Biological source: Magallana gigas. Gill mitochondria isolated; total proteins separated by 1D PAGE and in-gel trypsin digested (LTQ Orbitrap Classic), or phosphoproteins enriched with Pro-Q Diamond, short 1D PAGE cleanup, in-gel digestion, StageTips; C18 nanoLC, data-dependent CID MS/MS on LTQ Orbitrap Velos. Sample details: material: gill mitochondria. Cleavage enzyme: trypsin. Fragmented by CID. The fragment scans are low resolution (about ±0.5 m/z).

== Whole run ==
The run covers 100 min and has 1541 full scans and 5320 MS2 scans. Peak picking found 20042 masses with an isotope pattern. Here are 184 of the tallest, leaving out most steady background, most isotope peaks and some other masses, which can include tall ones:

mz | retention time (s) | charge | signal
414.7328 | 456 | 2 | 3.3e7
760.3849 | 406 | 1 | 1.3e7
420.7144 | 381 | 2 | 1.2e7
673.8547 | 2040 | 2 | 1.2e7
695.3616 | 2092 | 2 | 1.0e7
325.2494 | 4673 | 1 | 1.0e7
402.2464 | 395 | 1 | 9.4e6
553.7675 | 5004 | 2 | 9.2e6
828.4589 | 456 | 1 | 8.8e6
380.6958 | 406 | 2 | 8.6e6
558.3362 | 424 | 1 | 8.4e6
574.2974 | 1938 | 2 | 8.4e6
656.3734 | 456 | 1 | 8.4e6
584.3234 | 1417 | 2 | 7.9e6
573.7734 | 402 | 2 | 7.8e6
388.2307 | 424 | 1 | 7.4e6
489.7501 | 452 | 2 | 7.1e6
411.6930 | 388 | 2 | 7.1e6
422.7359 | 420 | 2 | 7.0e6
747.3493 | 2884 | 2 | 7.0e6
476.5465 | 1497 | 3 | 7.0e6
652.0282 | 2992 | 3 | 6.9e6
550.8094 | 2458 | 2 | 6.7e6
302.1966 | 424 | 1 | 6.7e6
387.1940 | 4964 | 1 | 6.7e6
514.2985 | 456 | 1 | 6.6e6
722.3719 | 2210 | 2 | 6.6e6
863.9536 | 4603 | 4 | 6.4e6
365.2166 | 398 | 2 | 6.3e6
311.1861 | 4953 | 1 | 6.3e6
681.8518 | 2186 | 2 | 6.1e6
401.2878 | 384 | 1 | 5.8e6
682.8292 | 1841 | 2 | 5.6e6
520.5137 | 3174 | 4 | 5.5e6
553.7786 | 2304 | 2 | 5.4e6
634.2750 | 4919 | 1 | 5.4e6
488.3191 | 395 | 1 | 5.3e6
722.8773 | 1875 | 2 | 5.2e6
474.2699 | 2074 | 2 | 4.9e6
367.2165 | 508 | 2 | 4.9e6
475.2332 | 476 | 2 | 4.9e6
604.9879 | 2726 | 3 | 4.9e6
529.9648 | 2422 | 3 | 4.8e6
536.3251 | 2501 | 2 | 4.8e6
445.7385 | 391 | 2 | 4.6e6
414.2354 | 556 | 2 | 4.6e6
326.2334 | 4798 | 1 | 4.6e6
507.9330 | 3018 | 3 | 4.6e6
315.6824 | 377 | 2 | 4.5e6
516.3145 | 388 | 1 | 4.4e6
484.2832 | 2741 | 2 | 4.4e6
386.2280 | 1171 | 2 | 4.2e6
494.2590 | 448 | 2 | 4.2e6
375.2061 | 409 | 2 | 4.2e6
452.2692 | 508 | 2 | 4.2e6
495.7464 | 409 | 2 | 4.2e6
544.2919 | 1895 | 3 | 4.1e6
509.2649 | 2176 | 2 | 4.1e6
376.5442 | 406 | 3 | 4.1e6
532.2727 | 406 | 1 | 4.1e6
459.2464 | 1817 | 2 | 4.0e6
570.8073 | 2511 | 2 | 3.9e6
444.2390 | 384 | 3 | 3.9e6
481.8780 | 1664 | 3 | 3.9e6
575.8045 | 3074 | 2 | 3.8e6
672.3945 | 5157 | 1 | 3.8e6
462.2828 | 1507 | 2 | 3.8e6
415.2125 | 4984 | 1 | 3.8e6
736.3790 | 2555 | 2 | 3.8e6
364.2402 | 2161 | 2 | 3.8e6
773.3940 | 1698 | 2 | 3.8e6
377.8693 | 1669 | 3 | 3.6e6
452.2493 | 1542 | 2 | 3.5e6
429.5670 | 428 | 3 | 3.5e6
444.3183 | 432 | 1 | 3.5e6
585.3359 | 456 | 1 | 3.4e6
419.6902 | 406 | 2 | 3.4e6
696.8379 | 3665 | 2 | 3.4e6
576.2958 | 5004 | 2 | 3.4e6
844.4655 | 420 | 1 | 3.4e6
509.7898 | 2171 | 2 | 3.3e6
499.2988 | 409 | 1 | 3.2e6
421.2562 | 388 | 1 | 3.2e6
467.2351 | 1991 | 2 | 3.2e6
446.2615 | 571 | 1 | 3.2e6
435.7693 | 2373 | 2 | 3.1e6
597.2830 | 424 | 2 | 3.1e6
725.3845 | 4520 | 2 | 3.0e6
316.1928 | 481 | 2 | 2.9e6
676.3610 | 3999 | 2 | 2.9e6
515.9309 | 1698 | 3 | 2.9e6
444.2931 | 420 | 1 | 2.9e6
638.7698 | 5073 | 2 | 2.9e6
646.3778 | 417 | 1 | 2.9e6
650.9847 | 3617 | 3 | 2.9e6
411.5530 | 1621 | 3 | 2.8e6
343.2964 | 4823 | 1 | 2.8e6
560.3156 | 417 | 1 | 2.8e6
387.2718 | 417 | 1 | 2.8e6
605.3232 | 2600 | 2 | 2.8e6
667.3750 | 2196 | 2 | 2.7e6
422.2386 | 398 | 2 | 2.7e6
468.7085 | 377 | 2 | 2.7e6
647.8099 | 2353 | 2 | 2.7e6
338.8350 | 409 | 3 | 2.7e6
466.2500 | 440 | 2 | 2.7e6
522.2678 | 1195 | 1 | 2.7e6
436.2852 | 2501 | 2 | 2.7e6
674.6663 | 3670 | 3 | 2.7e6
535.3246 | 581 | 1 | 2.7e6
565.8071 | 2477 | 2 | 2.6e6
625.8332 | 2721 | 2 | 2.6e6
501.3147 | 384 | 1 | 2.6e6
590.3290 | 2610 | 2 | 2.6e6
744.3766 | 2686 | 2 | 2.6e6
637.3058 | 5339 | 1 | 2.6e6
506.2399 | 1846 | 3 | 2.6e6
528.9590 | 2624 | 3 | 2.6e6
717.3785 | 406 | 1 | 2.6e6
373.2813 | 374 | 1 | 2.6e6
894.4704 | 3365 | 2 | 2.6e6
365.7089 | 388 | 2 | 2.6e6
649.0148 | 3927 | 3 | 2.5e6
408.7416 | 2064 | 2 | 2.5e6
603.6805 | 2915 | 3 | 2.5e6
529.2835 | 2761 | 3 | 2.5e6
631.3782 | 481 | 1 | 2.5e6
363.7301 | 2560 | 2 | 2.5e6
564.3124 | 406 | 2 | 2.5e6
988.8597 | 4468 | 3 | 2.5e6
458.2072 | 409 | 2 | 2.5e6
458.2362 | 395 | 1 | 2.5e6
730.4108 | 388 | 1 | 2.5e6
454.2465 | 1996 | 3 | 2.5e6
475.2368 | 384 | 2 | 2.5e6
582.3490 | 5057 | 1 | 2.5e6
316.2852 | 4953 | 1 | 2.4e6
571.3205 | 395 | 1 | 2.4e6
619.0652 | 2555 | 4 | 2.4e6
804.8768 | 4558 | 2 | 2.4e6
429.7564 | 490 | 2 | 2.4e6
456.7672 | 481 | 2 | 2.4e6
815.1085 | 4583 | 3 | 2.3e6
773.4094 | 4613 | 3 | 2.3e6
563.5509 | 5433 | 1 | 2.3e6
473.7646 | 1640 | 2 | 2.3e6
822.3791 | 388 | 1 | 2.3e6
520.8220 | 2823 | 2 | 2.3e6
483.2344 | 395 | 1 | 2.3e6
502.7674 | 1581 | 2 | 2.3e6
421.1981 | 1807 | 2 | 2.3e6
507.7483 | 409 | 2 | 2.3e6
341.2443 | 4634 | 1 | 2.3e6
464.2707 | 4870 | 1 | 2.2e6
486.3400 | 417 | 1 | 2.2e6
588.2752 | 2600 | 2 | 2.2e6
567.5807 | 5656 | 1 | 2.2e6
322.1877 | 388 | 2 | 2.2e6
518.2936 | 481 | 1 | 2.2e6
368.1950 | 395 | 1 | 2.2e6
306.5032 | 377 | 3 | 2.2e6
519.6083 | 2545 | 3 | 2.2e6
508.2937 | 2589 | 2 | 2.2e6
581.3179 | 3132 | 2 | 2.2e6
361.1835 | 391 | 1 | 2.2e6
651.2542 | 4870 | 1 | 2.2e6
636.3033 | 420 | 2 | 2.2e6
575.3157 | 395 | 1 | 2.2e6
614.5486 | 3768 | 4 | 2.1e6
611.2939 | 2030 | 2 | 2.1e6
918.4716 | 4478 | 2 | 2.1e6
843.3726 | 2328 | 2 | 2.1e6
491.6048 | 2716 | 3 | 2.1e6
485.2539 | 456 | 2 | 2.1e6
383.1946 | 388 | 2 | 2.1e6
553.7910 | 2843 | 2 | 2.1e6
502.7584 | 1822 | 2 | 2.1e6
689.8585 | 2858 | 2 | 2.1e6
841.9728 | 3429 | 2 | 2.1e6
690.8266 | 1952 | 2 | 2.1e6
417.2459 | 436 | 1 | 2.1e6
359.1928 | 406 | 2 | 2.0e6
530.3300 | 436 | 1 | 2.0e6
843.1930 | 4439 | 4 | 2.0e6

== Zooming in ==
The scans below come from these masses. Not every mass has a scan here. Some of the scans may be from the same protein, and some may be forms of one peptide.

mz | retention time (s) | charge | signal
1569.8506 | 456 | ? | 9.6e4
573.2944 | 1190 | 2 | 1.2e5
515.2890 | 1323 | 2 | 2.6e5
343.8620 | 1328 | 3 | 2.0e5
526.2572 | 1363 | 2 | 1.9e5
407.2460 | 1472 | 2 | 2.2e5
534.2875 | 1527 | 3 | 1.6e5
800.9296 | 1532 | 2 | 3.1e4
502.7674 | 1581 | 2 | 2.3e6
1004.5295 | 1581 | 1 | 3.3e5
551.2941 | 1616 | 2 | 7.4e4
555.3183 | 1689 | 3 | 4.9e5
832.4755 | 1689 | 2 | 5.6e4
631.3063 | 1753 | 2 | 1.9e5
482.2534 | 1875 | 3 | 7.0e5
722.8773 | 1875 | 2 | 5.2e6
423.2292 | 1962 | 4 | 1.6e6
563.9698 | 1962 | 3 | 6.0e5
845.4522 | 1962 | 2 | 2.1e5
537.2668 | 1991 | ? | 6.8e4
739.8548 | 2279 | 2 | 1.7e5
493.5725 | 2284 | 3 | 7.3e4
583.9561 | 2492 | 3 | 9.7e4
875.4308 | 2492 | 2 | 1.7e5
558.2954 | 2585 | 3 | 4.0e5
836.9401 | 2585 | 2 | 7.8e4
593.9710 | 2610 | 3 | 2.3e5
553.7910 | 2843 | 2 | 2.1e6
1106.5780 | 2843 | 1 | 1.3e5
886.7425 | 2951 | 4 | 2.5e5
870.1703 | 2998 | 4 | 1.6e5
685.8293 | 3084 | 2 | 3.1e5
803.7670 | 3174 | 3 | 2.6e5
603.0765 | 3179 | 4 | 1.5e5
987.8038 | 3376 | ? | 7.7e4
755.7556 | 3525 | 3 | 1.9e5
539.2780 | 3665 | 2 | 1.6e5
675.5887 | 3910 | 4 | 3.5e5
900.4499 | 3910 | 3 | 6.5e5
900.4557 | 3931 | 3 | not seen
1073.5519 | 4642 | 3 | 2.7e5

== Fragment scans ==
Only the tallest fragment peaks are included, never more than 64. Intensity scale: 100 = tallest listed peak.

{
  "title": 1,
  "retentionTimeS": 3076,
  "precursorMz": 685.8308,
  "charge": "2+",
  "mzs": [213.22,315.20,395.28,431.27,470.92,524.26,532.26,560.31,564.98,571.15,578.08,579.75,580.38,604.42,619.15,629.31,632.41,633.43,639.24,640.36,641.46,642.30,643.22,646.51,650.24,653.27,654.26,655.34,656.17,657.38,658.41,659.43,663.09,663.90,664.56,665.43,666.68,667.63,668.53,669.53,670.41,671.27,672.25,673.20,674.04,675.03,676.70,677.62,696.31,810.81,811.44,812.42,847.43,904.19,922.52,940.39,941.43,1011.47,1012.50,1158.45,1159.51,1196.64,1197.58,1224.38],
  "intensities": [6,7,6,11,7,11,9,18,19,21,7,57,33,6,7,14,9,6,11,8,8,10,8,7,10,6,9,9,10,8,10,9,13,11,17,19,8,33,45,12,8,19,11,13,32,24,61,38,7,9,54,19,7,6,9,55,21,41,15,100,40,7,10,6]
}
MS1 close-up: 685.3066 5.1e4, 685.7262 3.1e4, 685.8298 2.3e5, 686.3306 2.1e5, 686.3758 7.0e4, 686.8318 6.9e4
Explained peaks:
  213.22 b2
  395.28 y3
  431.27 b4
  470.92 y8++
  524.26 y4
  532.26 a5
  560.31 b5
  579.75 y10++
  629.31 y11++
  639.24 y5
  676.70 parent-H2O++
  696.31 y6
  811.44 y7
  812.42 y7 iso1
  847.43 b8
  940.39 y8
  941.43 y8 iso1
  1011.47 y9
  1012.50 y9 iso1
  1158.45 y10
  1159.51 y10 iso1
  1196.64 a11
Putative peptide: IVFAEN[Deamidated]GDETFK
How sure: 0.99
From: Transglutaminase-like domain-containing protein (A0A8W8ILL9, Magallana gigas)

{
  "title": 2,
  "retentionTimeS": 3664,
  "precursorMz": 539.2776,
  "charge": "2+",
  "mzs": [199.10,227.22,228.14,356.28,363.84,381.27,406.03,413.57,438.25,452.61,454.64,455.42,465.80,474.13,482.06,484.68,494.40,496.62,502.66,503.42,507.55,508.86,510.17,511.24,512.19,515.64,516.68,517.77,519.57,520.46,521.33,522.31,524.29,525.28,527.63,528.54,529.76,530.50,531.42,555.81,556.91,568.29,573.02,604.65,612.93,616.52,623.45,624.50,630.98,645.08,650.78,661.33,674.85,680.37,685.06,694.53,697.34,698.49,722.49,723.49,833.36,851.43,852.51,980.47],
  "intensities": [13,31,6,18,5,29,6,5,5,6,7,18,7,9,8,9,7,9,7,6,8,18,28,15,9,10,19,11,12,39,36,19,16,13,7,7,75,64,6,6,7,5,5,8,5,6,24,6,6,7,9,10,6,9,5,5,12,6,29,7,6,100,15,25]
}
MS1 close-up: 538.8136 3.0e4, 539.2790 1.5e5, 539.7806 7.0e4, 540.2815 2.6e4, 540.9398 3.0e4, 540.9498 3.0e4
Explained peaks:
  199.10 a2
  227.22 b2
  356.28 b3
  381.27 y3
  455.42 b4
  510.17 y4
  530.50 parent-H2O++
  568.29 b5
  623.45 y5
  624.50 y5 iso1
  697.34 b6
  698.49 b6 iso1
  722.49 y6
  723.49 y6 iso1
  833.36 y7-H2O
  851.43 y7
  852.51 y7 iso1
  980.47 y8
Putative peptide: PEEVLESFK
How sure: 0.99
From: Transglutaminase-like domain-containing protein (A0A8W8ILL9, Magallana gigas)

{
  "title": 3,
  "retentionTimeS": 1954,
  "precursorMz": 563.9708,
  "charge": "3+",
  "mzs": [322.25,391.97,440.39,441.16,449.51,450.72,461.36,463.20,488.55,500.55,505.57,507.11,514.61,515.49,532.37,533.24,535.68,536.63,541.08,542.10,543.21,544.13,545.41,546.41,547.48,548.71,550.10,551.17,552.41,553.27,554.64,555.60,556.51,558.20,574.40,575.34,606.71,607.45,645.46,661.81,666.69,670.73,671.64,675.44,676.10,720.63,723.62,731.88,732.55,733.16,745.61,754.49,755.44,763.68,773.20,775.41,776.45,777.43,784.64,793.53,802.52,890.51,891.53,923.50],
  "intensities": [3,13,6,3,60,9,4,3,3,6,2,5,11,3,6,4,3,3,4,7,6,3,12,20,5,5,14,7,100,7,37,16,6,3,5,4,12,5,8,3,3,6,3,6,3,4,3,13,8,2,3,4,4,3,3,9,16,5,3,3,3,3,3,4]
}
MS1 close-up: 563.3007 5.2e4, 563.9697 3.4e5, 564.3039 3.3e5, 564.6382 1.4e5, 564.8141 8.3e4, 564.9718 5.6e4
Explained peaks:
  391.97 y7++
  449.51 y8++
  574.40 y5
  645.46 y6
  731.88 y13++
  775.41 b7-H2O
  793.53 b7
Putative peptide: QVLHTVDDHAIQVSK
How sure: 0.99
From: Transglutaminase-like domain-containing protein (A0A8W8ILL9, Magallana gigas)

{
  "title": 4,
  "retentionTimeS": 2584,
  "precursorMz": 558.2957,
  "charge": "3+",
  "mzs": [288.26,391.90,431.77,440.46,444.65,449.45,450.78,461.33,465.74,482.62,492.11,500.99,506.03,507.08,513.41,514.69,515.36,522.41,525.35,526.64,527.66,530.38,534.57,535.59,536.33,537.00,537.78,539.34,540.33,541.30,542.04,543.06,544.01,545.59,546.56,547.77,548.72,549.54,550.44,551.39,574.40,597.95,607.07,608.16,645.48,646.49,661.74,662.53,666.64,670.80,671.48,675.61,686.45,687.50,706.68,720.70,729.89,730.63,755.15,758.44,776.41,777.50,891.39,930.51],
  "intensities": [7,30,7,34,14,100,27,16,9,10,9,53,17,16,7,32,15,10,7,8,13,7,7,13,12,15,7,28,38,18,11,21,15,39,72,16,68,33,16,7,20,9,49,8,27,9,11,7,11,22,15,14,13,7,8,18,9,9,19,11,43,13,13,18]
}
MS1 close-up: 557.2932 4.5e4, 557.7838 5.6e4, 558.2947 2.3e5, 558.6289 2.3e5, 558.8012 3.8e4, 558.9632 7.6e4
Against scan 3, this peptide measures about 17.03 Da lighter. Shared peaks include that scan's y5, y6, y7++ and y8++. Moved by the same mass: that scan's b7 to 776.41.
Explained peaks:
  391.90 y7++
  449.45 y8++
  461.33 y4 or b4
  514.69 b9++
  574.40 y5
  597.95 b11-H2O++ or y11-H2O++
  607.07 y11++ or b11++
  645.48 y6
  646.49 y6 iso1
  670.80 b12++
  675.61 y12++
  720.70 b13++
  758.44 b7-H2O
  776.41 b7
  777.50 b7 iso1
  891.39 b8
Putative peptide: [Gln->pyro-Glu]-QVLHTVDDHAIQVSK
How sure: 0.99
From: Transglutaminase-like domain-containing protein (A0A8W8ILL9, Magallana gigas)

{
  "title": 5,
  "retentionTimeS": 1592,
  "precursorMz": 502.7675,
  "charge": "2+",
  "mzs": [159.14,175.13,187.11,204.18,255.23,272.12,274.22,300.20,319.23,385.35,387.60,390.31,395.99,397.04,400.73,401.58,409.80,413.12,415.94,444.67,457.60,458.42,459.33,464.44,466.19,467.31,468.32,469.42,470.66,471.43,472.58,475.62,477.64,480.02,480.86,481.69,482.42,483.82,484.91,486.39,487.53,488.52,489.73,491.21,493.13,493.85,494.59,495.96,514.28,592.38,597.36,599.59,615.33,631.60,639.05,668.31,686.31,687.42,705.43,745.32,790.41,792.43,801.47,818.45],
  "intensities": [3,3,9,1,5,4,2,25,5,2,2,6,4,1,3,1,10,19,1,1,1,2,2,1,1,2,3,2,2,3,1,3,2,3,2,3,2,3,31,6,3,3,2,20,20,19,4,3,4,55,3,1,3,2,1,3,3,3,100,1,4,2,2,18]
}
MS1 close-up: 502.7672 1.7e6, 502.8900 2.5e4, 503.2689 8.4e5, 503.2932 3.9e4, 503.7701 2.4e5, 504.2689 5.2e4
Explained peaks:
  159.14 a2
  187.11 b2
  272.12 a3
  300.20 b3
  319.23 y3
  385.35 a4
  390.31 y4
  409.80 y8++
  413.12 b4
  491.21 y5
  493.85 parent-H2O++
  514.28 b5
  592.38 y6
  597.36 b6-H2O
  615.33 b6
  668.31 b7-H2O
  686.31 b7
  687.42 y7-H2O
  705.43 y7
  818.45 y8
Putative peptide: DAIITTADGK
How sure: 0.99
From: Transglutaminase-like domain-containing protein (A0A8W8ILL9, Magallana gigas)

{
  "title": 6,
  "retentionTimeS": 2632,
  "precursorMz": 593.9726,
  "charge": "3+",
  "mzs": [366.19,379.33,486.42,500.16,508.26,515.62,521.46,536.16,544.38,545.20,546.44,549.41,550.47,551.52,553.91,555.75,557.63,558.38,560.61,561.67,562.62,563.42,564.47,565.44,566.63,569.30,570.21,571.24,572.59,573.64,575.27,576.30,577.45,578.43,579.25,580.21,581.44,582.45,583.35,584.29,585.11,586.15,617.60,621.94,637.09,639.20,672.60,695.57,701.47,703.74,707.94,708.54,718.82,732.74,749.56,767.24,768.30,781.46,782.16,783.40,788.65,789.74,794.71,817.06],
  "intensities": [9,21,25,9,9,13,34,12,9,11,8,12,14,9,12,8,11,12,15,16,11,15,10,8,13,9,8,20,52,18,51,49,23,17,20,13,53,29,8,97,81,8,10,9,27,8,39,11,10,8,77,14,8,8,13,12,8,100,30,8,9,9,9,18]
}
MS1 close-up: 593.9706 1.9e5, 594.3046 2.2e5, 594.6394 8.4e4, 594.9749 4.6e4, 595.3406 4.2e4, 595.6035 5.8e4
Explained peaks:
  366.19 b3
  486.42 y4
  508.26 b5
  521.46 y14+++
  572.59 y10++
  637.09 y11++ or b6
  672.60 y12++
  707.94 y13++
  781.46 y14++
  817.06 y15++
Putative peptide: FAM[Oxidation]AAELSSEKIPVDR
How sure: 0.99
From: a variant or close relative of Glycerol-3-phosphate dehydrogenase (A0A8W8L148, Magallana gigas)

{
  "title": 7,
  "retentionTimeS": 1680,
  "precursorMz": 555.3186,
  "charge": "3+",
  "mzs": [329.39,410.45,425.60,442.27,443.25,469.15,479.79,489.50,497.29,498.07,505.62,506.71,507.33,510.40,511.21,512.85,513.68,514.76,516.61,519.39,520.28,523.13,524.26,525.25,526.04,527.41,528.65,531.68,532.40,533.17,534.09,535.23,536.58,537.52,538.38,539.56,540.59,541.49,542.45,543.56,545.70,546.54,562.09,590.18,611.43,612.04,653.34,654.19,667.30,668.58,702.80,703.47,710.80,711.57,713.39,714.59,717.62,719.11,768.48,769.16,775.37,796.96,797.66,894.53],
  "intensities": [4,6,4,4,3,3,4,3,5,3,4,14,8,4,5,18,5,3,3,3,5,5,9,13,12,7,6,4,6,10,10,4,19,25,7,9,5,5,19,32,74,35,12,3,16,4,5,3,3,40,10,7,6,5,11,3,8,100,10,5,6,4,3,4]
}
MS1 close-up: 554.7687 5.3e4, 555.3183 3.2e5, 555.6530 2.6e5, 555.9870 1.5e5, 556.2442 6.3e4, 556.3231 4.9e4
Explained peaks:
  512.85 y14+++
  524.26 b6-H2O
  525.25 b6-NH3 or b11++
  542.45 b6
  562.09 y10++
  611.43 y11++ or a7
  668.58 y12++
  713.39 y6
  719.11 y13++
  768.48 y14++
Putative peptide: AGVTNVPPSKPIQVEK
How sure: 0.99
From: a variant or close relative of Transglutaminase-like domain-containing protein (A0A8W8ILL9, Magallana gigas)

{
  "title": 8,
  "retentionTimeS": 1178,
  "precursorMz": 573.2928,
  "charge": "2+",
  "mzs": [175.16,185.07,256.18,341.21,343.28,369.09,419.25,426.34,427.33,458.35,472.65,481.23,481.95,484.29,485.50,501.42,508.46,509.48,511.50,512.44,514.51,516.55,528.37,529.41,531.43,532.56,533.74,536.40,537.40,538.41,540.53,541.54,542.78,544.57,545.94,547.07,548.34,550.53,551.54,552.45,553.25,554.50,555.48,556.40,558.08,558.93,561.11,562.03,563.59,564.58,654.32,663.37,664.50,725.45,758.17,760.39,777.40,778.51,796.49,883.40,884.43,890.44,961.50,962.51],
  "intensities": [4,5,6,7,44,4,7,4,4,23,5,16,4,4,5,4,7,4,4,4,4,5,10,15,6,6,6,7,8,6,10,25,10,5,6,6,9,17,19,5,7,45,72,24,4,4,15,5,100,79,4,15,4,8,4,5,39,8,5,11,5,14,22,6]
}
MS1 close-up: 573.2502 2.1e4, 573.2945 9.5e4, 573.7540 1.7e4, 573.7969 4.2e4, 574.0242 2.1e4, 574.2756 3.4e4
Explained peaks:
  256.18 b3
  341.21 a4
  419.25 y4
  481.23 y9++
  548.34 y5
  663.37 y6
  664.50 y6 iso1
  760.39 y7-NH3
  777.40 y7
  778.51 y7 iso1
  890.44 y8
  961.50 y9
  962.51 y9 iso1
Putative peptide: LAALNDEGQSK
How sure: 0.99
From: Fibronectin type-III domain-containing protein (A0A8W8IRA3, Magallana gigas)

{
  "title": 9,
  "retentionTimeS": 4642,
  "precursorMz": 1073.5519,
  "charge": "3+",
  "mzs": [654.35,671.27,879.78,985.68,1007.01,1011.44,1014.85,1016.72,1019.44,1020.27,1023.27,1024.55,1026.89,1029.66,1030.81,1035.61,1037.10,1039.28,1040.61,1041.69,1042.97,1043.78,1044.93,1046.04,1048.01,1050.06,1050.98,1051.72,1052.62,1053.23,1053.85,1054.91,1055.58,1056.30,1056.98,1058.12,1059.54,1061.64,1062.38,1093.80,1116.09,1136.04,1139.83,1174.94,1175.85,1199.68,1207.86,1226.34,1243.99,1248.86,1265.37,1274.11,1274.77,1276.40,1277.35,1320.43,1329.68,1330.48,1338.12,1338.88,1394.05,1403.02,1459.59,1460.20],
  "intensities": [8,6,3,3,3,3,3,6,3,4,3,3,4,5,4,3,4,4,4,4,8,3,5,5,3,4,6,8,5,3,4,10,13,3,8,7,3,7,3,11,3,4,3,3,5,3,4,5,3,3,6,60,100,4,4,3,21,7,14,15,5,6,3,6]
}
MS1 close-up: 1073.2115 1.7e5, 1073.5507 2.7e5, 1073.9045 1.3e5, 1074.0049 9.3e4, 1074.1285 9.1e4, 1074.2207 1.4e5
Explained peaks:
  671.27 b6
  985.68 y17++
  1042.97 y18++
  1093.80 y19++
  1274.11 y22++
  1329.68 y23-NH3++ or y23-H2O++
  1338.12 y23++
Putative peptide: VAENEQPTYTDLVQQLTENLVTDLEKAR at M+1
How sure: 0.90
From: Kyphoscoliosis peptidase (CGI_10015149, K1Q9Z3, Magallana gigas)

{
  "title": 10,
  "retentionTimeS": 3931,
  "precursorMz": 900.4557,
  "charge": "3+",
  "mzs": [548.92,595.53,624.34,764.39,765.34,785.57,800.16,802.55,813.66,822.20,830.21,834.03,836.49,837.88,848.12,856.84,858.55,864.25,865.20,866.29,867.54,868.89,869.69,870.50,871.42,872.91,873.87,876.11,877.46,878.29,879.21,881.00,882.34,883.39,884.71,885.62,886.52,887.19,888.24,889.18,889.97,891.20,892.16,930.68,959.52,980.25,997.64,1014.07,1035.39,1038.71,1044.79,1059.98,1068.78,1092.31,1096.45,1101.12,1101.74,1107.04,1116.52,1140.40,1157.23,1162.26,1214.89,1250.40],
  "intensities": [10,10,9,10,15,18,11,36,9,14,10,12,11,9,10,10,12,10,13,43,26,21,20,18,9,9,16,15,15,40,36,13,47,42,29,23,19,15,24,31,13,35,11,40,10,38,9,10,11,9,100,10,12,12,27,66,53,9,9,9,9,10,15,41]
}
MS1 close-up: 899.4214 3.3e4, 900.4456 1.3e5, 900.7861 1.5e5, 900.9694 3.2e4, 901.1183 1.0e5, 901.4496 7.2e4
Explained peaks:
  548.92 y9++ or y13+++
  624.34 y5
  802.55 b14++
  866.29 y14++
  930.68 y15++
  980.25 y16++
  1038.71 b18++
  1044.79 y17++
  1096.45 y9
  1101.12 y18++
  1214.89 y20++
  1250.40 y21++
Putative peptide: VTANLIEVESDREM[Oxidation]PEFVFTQTK
How sure: 0.90
From: Transglutaminase-like domain-containing protein (A0A8W8ILL9, Magallana gigas)

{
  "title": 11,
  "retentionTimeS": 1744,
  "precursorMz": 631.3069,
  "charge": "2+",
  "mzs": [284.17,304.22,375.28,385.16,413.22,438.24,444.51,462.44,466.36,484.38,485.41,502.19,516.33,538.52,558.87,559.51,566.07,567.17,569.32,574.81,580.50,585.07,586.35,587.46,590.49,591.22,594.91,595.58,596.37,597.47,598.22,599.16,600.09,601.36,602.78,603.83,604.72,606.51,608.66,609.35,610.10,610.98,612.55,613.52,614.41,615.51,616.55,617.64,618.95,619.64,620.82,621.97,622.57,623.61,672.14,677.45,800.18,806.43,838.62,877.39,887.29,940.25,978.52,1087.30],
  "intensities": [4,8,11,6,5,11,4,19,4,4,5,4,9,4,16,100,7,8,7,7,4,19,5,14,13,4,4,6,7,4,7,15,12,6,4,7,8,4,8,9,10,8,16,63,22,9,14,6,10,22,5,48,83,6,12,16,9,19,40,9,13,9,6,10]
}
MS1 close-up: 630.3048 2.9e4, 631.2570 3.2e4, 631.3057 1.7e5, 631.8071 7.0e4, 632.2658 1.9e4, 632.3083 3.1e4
Explained peaks:
  284.17 b3
  304.22 y2
  375.28 y3
  385.16 b4
  438.24 b5-H2O
  462.44 y4
  574.81 y11++
  590.49 y5
  622.57 parent-H2O++
  677.45 y6
  806.43 y7
  877.39 y8
  887.29 b9
  978.52 y9
Putative peptide: [Acetyl]-AVATAESQSAER
How sure: 0.99
From: Kyphoscoliosis peptidase (CGI_10015149, K1Q9Z3, Magallana gigas)

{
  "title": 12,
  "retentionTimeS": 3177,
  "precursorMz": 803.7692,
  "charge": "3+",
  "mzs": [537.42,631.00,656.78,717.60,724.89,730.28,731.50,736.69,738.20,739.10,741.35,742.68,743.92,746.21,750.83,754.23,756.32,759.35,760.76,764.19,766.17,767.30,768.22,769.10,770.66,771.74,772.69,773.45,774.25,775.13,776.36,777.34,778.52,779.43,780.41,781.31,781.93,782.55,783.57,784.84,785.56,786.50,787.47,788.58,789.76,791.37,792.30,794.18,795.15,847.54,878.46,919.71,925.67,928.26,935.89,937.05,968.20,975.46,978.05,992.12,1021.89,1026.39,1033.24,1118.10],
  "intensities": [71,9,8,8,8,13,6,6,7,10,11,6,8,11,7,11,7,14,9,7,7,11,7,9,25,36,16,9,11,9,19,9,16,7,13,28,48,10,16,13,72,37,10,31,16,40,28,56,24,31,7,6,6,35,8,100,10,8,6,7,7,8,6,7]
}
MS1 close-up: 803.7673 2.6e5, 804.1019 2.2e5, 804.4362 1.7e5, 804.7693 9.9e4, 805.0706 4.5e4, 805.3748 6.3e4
Explained peaks:
  537.42 y5
  766.17 b7
  780.41 y21+++
  781.93 b14++
  847.54 y8
  937.05 b17++
  975.46 y9
  1118.10 b21++
Putative peptide: APNHFQAVNLLTQQPNVPPPAR
How sure: 0.90
From: Transglutaminase-like domain-containing protein (A0A8W8ILL9, Magallana gigas)

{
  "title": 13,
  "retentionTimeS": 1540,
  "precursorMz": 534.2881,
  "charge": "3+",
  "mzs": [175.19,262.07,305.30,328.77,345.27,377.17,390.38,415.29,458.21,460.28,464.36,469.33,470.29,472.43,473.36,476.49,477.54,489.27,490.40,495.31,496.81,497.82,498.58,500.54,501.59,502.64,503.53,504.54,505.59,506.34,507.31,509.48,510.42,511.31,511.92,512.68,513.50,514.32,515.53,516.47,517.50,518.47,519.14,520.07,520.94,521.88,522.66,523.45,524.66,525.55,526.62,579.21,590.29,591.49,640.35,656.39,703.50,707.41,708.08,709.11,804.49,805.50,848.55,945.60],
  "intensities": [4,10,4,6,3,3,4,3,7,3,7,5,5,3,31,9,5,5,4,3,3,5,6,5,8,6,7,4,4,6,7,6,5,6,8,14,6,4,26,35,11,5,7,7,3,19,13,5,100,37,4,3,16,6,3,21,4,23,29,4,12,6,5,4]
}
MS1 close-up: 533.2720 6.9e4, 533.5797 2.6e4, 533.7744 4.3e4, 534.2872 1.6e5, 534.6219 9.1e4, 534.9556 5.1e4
Explained peaks:
  473.36 y9++
  476.49 b9++
  511.92 b10++
  579.21 y5
  656.39 b6
  848.55 y8
  945.60 y9
Putative peptide: RSVGQQPPTAPSTFK
How sure: 0.90
From: Transglutaminase-like domain-containing protein (A0A8W8ILL9, Magallana gigas)

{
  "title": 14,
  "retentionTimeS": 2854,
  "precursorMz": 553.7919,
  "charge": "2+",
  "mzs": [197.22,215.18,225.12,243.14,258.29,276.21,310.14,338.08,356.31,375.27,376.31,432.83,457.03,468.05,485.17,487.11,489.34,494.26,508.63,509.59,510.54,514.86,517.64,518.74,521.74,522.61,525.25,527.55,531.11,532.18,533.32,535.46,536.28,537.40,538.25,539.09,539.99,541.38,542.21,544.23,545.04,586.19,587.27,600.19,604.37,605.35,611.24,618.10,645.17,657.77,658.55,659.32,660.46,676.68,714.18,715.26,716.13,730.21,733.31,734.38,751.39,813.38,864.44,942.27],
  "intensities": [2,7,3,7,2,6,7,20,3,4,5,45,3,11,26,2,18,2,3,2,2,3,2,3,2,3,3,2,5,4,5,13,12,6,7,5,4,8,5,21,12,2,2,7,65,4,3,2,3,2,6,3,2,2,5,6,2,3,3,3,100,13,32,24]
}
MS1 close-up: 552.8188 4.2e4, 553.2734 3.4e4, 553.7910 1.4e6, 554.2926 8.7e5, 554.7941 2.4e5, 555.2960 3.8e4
Explained peaks:
  215.18 a2
  225.12 b2-H2O
  243.14 b2
  276.21 y2
  356.31 b3
  375.27 y3
  432.83 y7++
  485.17 b4-H2O
  489.34 y4
  604.37 y5
  605.35 y5 iso1
  733.31 y6-H2O
  734.38 y6-NH3
  751.39 y6
  813.38 b7-H2O
  864.44 y7
Putative peptide: EIIFDNVEK
How sure: 0.99
From: Transglutaminase-like domain-containing protein (A0A8W8ILL9, Magallana gigas)

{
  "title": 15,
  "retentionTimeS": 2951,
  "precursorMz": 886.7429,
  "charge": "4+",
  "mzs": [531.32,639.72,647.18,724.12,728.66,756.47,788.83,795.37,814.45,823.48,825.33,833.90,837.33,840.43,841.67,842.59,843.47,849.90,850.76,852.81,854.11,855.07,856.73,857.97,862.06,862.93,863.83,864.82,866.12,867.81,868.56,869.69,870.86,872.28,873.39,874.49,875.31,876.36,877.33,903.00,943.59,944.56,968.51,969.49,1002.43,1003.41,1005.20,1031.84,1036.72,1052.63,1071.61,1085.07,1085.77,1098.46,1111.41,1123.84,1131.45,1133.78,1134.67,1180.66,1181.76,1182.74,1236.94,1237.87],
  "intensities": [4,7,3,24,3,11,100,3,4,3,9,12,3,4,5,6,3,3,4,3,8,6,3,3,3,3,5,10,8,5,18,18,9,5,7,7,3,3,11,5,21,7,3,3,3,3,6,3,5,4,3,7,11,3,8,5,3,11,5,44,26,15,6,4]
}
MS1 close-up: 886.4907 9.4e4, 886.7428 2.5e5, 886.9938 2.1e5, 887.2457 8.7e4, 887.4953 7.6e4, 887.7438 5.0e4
Explained peaks:
  531.32 y4
  724.12 y21+++
  756.47 y22+++
  788.83 y23+++
  795.37 b7
  903.00 y17++
  943.59 y8
  944.56 y8 iso1
  1036.72 y20++
  1052.63 b9
  1071.61 y9
  1133.78 y22++
  1180.66 b10
  1181.76 b10 iso1
Putative peptide: LVPVRTEQEKPPPPVAPPAGPSNLKPSLDQIDR at M+1
How sure: 0.90
From: Transglutaminase-like domain-containing protein (A0A8W8ILL9, Magallana gigas)

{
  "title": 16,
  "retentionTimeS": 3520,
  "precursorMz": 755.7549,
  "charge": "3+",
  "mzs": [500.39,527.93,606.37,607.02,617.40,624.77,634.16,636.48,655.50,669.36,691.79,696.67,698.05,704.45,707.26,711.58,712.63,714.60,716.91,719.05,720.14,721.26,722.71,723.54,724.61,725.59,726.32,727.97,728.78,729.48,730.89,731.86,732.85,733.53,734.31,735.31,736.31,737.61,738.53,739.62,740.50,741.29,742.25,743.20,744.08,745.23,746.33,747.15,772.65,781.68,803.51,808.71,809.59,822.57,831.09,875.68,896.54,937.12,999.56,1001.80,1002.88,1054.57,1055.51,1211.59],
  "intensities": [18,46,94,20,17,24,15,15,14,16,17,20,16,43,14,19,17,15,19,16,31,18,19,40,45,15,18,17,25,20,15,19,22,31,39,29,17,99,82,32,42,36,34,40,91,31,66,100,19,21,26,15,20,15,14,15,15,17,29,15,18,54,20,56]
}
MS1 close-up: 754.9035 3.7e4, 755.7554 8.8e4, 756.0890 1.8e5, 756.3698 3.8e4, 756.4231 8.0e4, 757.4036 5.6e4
Explained peaks:
  500.39 y9++
  527.93 b10++
  606.37 y11++
  617.40 y5
  634.16 b12++
  704.45 y6
  728.78 y14++
  731.86 b14++
  772.65 b15-H2O++
  781.68 b15++
  803.51 y7
  809.59 b7
  896.54 b8
  999.56 y9
  1054.57 b10
  1055.51 b10 iso1
  1211.59 y11
Putative peptide: KVIQQVLSGTPDPVVSEIEAR
How sure: 0.90
From: Fibronectin type-III domain-containing protein (A0A8W8IRA3, Magallana gigas)

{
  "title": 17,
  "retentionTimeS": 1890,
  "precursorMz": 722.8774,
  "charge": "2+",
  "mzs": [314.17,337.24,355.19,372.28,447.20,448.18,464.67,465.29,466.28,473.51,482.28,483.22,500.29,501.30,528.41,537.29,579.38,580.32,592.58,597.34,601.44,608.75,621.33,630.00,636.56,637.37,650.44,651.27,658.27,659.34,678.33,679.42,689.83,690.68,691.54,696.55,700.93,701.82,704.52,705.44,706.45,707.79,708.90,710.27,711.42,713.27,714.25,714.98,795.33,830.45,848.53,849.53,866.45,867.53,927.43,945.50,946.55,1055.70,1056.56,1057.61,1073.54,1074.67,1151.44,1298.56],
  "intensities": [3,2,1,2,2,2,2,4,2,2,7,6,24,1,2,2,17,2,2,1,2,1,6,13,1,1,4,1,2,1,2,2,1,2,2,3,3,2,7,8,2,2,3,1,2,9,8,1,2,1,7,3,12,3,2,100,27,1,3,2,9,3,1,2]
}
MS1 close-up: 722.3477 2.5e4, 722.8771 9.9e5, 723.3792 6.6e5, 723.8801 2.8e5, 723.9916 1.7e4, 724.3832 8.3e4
Against scan 13, the neutral mass is about 156.10 Da lighter. Shared peaks include that scan's y5 and y9. Shifted by that mass: scan 13's b6 to 500.29 (b5 here).
Explained peaks:
  372.28 b4
  465.29 y4-NH3
  466.28 y4-NH3 iso1
  500.29 b5
  501.30 b5 iso1
  528.41 y10-H2O++
  579.38 y5
  630.00 y12++
  650.44 y6
  651.27 y6 iso1
  866.45 b9
  867.53 b9 iso1
  945.50 y9
  946.55 y9 iso1
  1056.56 y10-NH3
  1057.61 y10-NH3 iso1
  1073.54 y10
  1074.67 y10 iso1
Putative peptide: SVGQQPPTAPSTFK
How sure: 0.99
From: Transglutaminase-like domain-containing protein (A0A8W8ILL9, Magallana gigas)

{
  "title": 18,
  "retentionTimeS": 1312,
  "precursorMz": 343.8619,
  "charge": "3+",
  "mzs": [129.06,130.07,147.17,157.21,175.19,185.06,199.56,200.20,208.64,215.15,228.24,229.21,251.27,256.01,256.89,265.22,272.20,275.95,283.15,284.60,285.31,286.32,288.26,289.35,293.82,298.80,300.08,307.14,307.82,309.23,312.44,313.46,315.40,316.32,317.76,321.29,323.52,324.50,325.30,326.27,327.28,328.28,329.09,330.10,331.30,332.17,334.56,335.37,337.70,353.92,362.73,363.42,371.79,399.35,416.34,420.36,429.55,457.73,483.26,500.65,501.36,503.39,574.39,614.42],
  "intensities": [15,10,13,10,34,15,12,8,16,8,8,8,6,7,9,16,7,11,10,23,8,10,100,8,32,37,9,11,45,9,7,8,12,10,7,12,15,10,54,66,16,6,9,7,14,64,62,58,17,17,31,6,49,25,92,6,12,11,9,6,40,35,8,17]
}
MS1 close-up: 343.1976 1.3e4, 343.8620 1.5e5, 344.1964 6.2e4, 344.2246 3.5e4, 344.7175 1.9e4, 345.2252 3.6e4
Explained peaks:
  157.21 y1-H2O
  175.19 y1
  251.27 b5++
  265.22 y4++
  288.26 y2
  307.82 b6++
  371.79 b7++
  399.35 y3-NH3
  416.34 y3
  429.55 y7++
  483.26 b5-H2O
  501.36 b5
  614.42 b6
Putative peptide: DGKAELQIR
How sure: 0.99
From: Transglutaminase-like domain-containing protein (A0A8W8ILL9, Magallana gigas)

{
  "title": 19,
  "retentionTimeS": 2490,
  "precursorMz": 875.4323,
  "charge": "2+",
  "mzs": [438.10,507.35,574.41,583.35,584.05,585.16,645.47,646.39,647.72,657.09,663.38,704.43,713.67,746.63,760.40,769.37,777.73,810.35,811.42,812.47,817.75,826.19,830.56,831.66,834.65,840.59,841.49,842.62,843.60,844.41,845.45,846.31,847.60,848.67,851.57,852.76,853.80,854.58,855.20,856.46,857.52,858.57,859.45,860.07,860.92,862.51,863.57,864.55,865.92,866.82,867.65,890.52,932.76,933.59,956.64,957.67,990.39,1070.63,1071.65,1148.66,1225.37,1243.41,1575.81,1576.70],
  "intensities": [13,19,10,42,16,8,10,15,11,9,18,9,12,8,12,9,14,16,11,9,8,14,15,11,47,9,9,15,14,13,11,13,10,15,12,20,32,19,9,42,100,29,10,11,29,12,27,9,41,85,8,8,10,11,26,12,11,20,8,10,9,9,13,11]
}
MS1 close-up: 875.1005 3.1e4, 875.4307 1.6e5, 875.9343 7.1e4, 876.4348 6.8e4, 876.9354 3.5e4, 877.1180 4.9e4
Explained peaks:
  507.35 y4
  583.35 y10++
  645.47 y5-H2O
  646.39 y5-NH3
  663.38 y5
  769.37 y14++
  863.57 y7
  864.55 y7 iso1
  866.82 parent-H2O++
  933.59 y8-NH3
  1148.66 y10-NH3
  1575.81 b15
  1576.70 b15 iso1
Putative peptide: [Acetyl]-AVATAESQSAERGFQR
How sure: 0.90
From: Kyphoscoliosis peptidase (CGI_10015149, K1Q9Z3, Magallana gigas)

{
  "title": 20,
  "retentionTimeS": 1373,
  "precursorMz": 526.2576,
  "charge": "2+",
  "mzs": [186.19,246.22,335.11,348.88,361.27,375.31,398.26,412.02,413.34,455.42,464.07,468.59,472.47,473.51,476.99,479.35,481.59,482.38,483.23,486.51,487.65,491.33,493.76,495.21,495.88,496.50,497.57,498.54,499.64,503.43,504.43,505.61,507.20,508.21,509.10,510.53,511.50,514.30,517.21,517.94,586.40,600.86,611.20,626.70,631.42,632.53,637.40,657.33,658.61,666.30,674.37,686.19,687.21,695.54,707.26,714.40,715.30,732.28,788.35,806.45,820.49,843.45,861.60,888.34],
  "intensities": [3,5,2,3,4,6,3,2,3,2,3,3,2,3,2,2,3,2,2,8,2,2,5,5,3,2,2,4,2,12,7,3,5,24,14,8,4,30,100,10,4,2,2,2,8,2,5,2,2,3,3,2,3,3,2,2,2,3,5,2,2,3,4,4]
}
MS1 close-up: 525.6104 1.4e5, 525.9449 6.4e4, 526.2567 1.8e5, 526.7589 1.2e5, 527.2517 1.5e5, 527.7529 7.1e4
Explained peaks:
  246.22 y2
  361.27 y3
  398.26 b4-NH3
  491.33 y4-NH3
  508.21 y4
  517.21 parent-H2O++
  637.40 y5
  674.37 b6-NH3
  788.35 b7-H2O
  888.34 b8-NH3
Putative peptide: QTGQEFDVK
How sure: 0.99
From: Glycerol-3-phosphate dehydrogenase (A0A8W8L148, Magallana gigas)

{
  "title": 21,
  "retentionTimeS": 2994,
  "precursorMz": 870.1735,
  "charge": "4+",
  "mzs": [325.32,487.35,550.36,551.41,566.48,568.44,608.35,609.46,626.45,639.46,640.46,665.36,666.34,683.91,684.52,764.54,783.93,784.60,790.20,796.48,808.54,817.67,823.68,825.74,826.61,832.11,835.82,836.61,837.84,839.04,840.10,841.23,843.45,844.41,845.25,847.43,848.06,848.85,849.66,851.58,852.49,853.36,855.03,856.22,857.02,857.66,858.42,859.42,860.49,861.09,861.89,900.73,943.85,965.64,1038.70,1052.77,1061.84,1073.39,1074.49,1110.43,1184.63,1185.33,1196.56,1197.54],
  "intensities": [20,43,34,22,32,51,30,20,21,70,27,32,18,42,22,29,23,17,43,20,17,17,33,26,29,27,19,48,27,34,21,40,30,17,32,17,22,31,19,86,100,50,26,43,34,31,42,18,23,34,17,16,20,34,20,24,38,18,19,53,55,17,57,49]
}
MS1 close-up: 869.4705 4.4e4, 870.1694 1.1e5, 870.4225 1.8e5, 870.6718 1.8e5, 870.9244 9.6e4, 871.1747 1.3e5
Explained peaks:
  566.48 y5
  683.91 y13++
  836.61 y16++
  841.23 y7
  900.73 y17++
  943.85 y18++
  1110.43 b10
  1184.63 y23++
Putative peptide: QQGVYSQFATPQGQASQGFTPGTGNVQM[Oxidation]PPPQK
How sure: 0.60
From: Transglutaminase-like domain-containing protein (A0A8W8ILL9, Magallana gigas), if the peptide is right

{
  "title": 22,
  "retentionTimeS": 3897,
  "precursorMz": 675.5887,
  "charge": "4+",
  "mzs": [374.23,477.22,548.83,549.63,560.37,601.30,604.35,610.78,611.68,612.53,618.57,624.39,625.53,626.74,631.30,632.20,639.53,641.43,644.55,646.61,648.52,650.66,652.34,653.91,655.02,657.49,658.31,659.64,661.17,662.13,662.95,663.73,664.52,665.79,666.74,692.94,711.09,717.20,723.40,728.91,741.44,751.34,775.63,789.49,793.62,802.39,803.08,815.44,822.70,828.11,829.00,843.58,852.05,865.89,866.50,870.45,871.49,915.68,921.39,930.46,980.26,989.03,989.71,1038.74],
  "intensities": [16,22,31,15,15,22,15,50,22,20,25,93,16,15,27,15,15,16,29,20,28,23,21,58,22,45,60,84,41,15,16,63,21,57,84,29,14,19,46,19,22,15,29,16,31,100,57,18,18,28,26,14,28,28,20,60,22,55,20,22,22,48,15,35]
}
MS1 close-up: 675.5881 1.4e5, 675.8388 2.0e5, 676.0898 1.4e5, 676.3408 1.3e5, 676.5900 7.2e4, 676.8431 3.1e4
Same neutral mass as scan 10, in a different charge state. The peaks in common include scan 10's b14++, b18++, y5, y14++ and y15++.
Explained peaks:
  477.22 y4
  548.83 y13+++ or y9++
  624.39 y5
  625.53 y5 iso1
  653.91 y16+++
  723.40 y6
  728.91 b13++
  741.44 b7
  802.39 b14++
  822.70 y13++
  865.89 y14++
  870.45 y7
  871.49 y7 iso1
  915.68 b16++
  930.46 y15++
  980.26 y16++ or b17-H2O++
  989.03 b17++
  1038.74 b18++
Putative peptide: VTANLIEVESDREM[Oxidation]PEFVFTQTK
How sure: 0.99
From: Transglutaminase-like domain-containing protein (A0A8W8ILL9, Magallana gigas)

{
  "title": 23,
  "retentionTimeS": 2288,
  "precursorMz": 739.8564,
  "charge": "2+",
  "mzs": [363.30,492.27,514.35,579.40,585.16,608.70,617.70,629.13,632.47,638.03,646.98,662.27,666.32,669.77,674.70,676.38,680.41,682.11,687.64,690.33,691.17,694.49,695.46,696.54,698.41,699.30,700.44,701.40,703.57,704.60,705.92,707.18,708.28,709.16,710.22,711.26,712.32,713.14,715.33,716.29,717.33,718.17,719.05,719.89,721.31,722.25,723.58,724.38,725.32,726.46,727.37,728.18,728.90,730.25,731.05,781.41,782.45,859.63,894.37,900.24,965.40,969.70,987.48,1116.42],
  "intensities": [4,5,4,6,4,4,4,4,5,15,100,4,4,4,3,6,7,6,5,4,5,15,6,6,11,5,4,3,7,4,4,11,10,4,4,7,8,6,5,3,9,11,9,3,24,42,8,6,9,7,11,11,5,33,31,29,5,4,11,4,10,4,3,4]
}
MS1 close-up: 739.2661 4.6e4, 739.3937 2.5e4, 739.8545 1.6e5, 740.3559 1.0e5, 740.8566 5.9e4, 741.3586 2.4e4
Explained peaks:
  363.30 y3
  492.27 y4
  514.35 b5
  579.40 y5
  638.03 y12-H2O++
  646.98 y12++
  676.38 y6-H2O
  680.41 b7-H2O
  694.49 y6
  695.46 y6 iso1
  698.41 b7
  699.30 b7 iso1
  781.41 y7
  782.45 y7 iso1
  894.37 y8
  965.40 y9
  987.48 b10
  1116.42 b11
Putative peptide: VSPTEALSDSESTR
How sure: 0.99
From: GPR158/179 extracellular domain-containing protein (CGI_10027607, K1QLY8, Magallana gigas)

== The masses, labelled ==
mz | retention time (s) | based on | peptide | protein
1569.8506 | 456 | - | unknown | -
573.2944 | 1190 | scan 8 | LAALNDEGQSK | Fibronectin type-III domain-containing protein (A0A8W8IRA3)
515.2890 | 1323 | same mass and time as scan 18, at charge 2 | DGKAELQIR | Transglutaminase-like domain-containing protein (A0A8W8ILL9)
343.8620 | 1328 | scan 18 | DGKAELQIR | Transglutaminase-like domain-containing protein (A0A8W8ILL9)
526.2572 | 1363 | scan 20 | QTGQEFDVK | Glycerol-3-phosphate dehydrogenase (A0A8W8L148)
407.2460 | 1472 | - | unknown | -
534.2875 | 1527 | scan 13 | RSVGQQPPTAPSTFK | Transglutaminase-like domain-containing protein (A0A8W8ILL9)
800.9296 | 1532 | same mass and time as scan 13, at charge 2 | RSVGQQPPTAPSTFK | Transglutaminase-like domain-containing protein (A0A8W8ILL9)
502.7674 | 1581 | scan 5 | DAIITTADGK | Transglutaminase-like domain-containing protein (A0A8W8ILL9)
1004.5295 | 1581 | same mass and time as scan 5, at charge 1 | DAIITTADGK | Transglutaminase-like domain-containing protein (A0A8W8ILL9)
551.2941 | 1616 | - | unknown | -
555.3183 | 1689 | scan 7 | AGVTNVPPSKPIQVEK | a variant or close relative of Transglutaminase-like domain-containing protein (A0A8W8ILL9)
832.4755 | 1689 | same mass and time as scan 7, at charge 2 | AGVTNVPPSKPIQVEK | a variant or close relative of Transglutaminase-like domain-containing protein (A0A8W8ILL9)
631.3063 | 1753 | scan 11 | [Acetyl]-AVATAESQSAER | Kyphoscoliosis peptidase (K1Q9Z3)
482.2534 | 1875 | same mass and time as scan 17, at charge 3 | SVGQQPPTAPSTFK | Transglutaminase-like domain-containing protein (A0A8W8ILL9)
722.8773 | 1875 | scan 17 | SVGQQPPTAPSTFK | Transglutaminase-like domain-containing protein (A0A8W8ILL9)
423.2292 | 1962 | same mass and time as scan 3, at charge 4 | QVLHTVDDHAIQVSK | Transglutaminase-like domain-containing protein (A0A8W8ILL9)
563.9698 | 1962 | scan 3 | QVLHTVDDHAIQVSK | Transglutaminase-like domain-containing protein (A0A8W8ILL9)
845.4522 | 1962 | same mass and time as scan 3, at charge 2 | QVLHTVDDHAIQVSK | Transglutaminase-like domain-containing protein (A0A8W8ILL9)
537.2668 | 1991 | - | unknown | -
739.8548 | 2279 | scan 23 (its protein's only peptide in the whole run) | VSPTEALSDSESTR | GPR158/179 extracellular domain-containing protein (K1QLY8) (rests on one peptide)
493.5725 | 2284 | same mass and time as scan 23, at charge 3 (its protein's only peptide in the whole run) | VSPTEALSDSESTR | GPR158/179 extracellular domain-containing protein (K1QLY8) (rests on one peptide)
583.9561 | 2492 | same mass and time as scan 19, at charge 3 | [Acetyl]-AVATAESQSAERGFQR | Kyphoscoliosis peptidase (K1Q9Z3)
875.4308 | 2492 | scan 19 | [Acetyl]-AVATAESQSAERGFQR | Kyphoscoliosis peptidase (K1Q9Z3)
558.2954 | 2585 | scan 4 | [Gln->pyro-Glu]-QVLHTVDDHAIQVSK | Transglutaminase-like domain-containing protein (A0A8W8ILL9)
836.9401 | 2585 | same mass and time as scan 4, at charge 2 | [Gln->pyro-Glu]-QVLHTVDDHAIQVSK | Transglutaminase-like domain-containing protein (A0A8W8ILL9)
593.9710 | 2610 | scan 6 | FAM[Oxidation]AAELSSEKIPVDR | a variant or close relative of Glycerol-3-phosphate dehydrogenase (A0A8W8L148)
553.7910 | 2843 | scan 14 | EIIFDNVEK | Transglutaminase-like domain-containing protein (A0A8W8ILL9)
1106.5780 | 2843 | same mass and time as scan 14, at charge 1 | EIIFDNVEK | Transglutaminase-like domain-containing protein (A0A8W8ILL9)
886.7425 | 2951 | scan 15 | LVPVRTEQEKPPPPVAPPAGPSNLKPSLDQIDR at M+1 | Transglutaminase-like domain-containing protein (A0A8W8ILL9)
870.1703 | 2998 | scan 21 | QQGVYSQFATPQGQASQGFTPGTGNVQM[Oxidation]PPPQK (uncertain) | Transglutaminase-like domain-containing protein (A0A8W8ILL9), if the peptide is right
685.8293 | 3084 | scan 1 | IVFAEN[Deamidated]GDETFK | Transglutaminase-like domain-containing protein (A0A8W8ILL9)
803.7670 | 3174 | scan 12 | APNHFQAVNLLTQQPNVPPPAR | Transglutaminase-like domain-containing protein (A0A8W8ILL9)
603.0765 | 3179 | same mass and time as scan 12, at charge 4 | APNHFQAVNLLTQQPNVPPPAR | Transglutaminase-like domain-containing protein (A0A8W8ILL9)
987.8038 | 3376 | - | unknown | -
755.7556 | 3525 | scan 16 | KVIQQVLSGTPDPVVSEIEAR | Fibronectin type-III domain-containing protein (A0A8W8IRA3)
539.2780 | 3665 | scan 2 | PEEVLESFK | Transglutaminase-like domain-containing protein (A0A8W8ILL9)
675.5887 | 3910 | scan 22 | VTANLIEVESDREM[Oxidation]PEFVFTQTK | Transglutaminase-like domain-containing protein (A0A8W8ILL9)
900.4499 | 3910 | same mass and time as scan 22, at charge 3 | VTANLIEVESDREM[Oxidation]PEFVFTQTK | Transglutaminase-like domain-containing protein (A0A8W8ILL9)
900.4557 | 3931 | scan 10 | VTANLIEVESDREM[Oxidation]PEFVFTQTK | Transglutaminase-like domain-containing protein (A0A8W8ILL9)
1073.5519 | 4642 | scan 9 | VAENEQPTYTDLVQQLTENLVTDLEKAR at M+1 | Kyphoscoliosis peptidase (K1Q9Z3)

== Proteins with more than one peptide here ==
- Scans 1, 2, 3, 4, 5, 7, 10, 12, 13, 14, 15, 17, 18 and 22: 12 peptides of Transglutaminase-like domain-containing protein (A0A8W8ILL9, Magallana gigas) or of its close relatives. Scan 21 may belong here too.
- Scans 6 and 20: 2 peptides of Glycerol-3-phosphate dehydrogenase (A0A8W8L148, Magallana gigas) or of its close relatives.
- Scans 8 and 16: 2 peptides of Fibronectin type-III domain-containing protein (A0A8W8IRA3, Magallana gigas). These scans cover residues 402-422 and 672-682 of its 1317 residues.
- Scans 9, 11 and 19: 3 peptides of Kyphoscoliosis peptidase (CGI_10015149, K1Q9Z3, Magallana gigas). These scans cover residues 2-17 and 415-442 of its 1058 residues.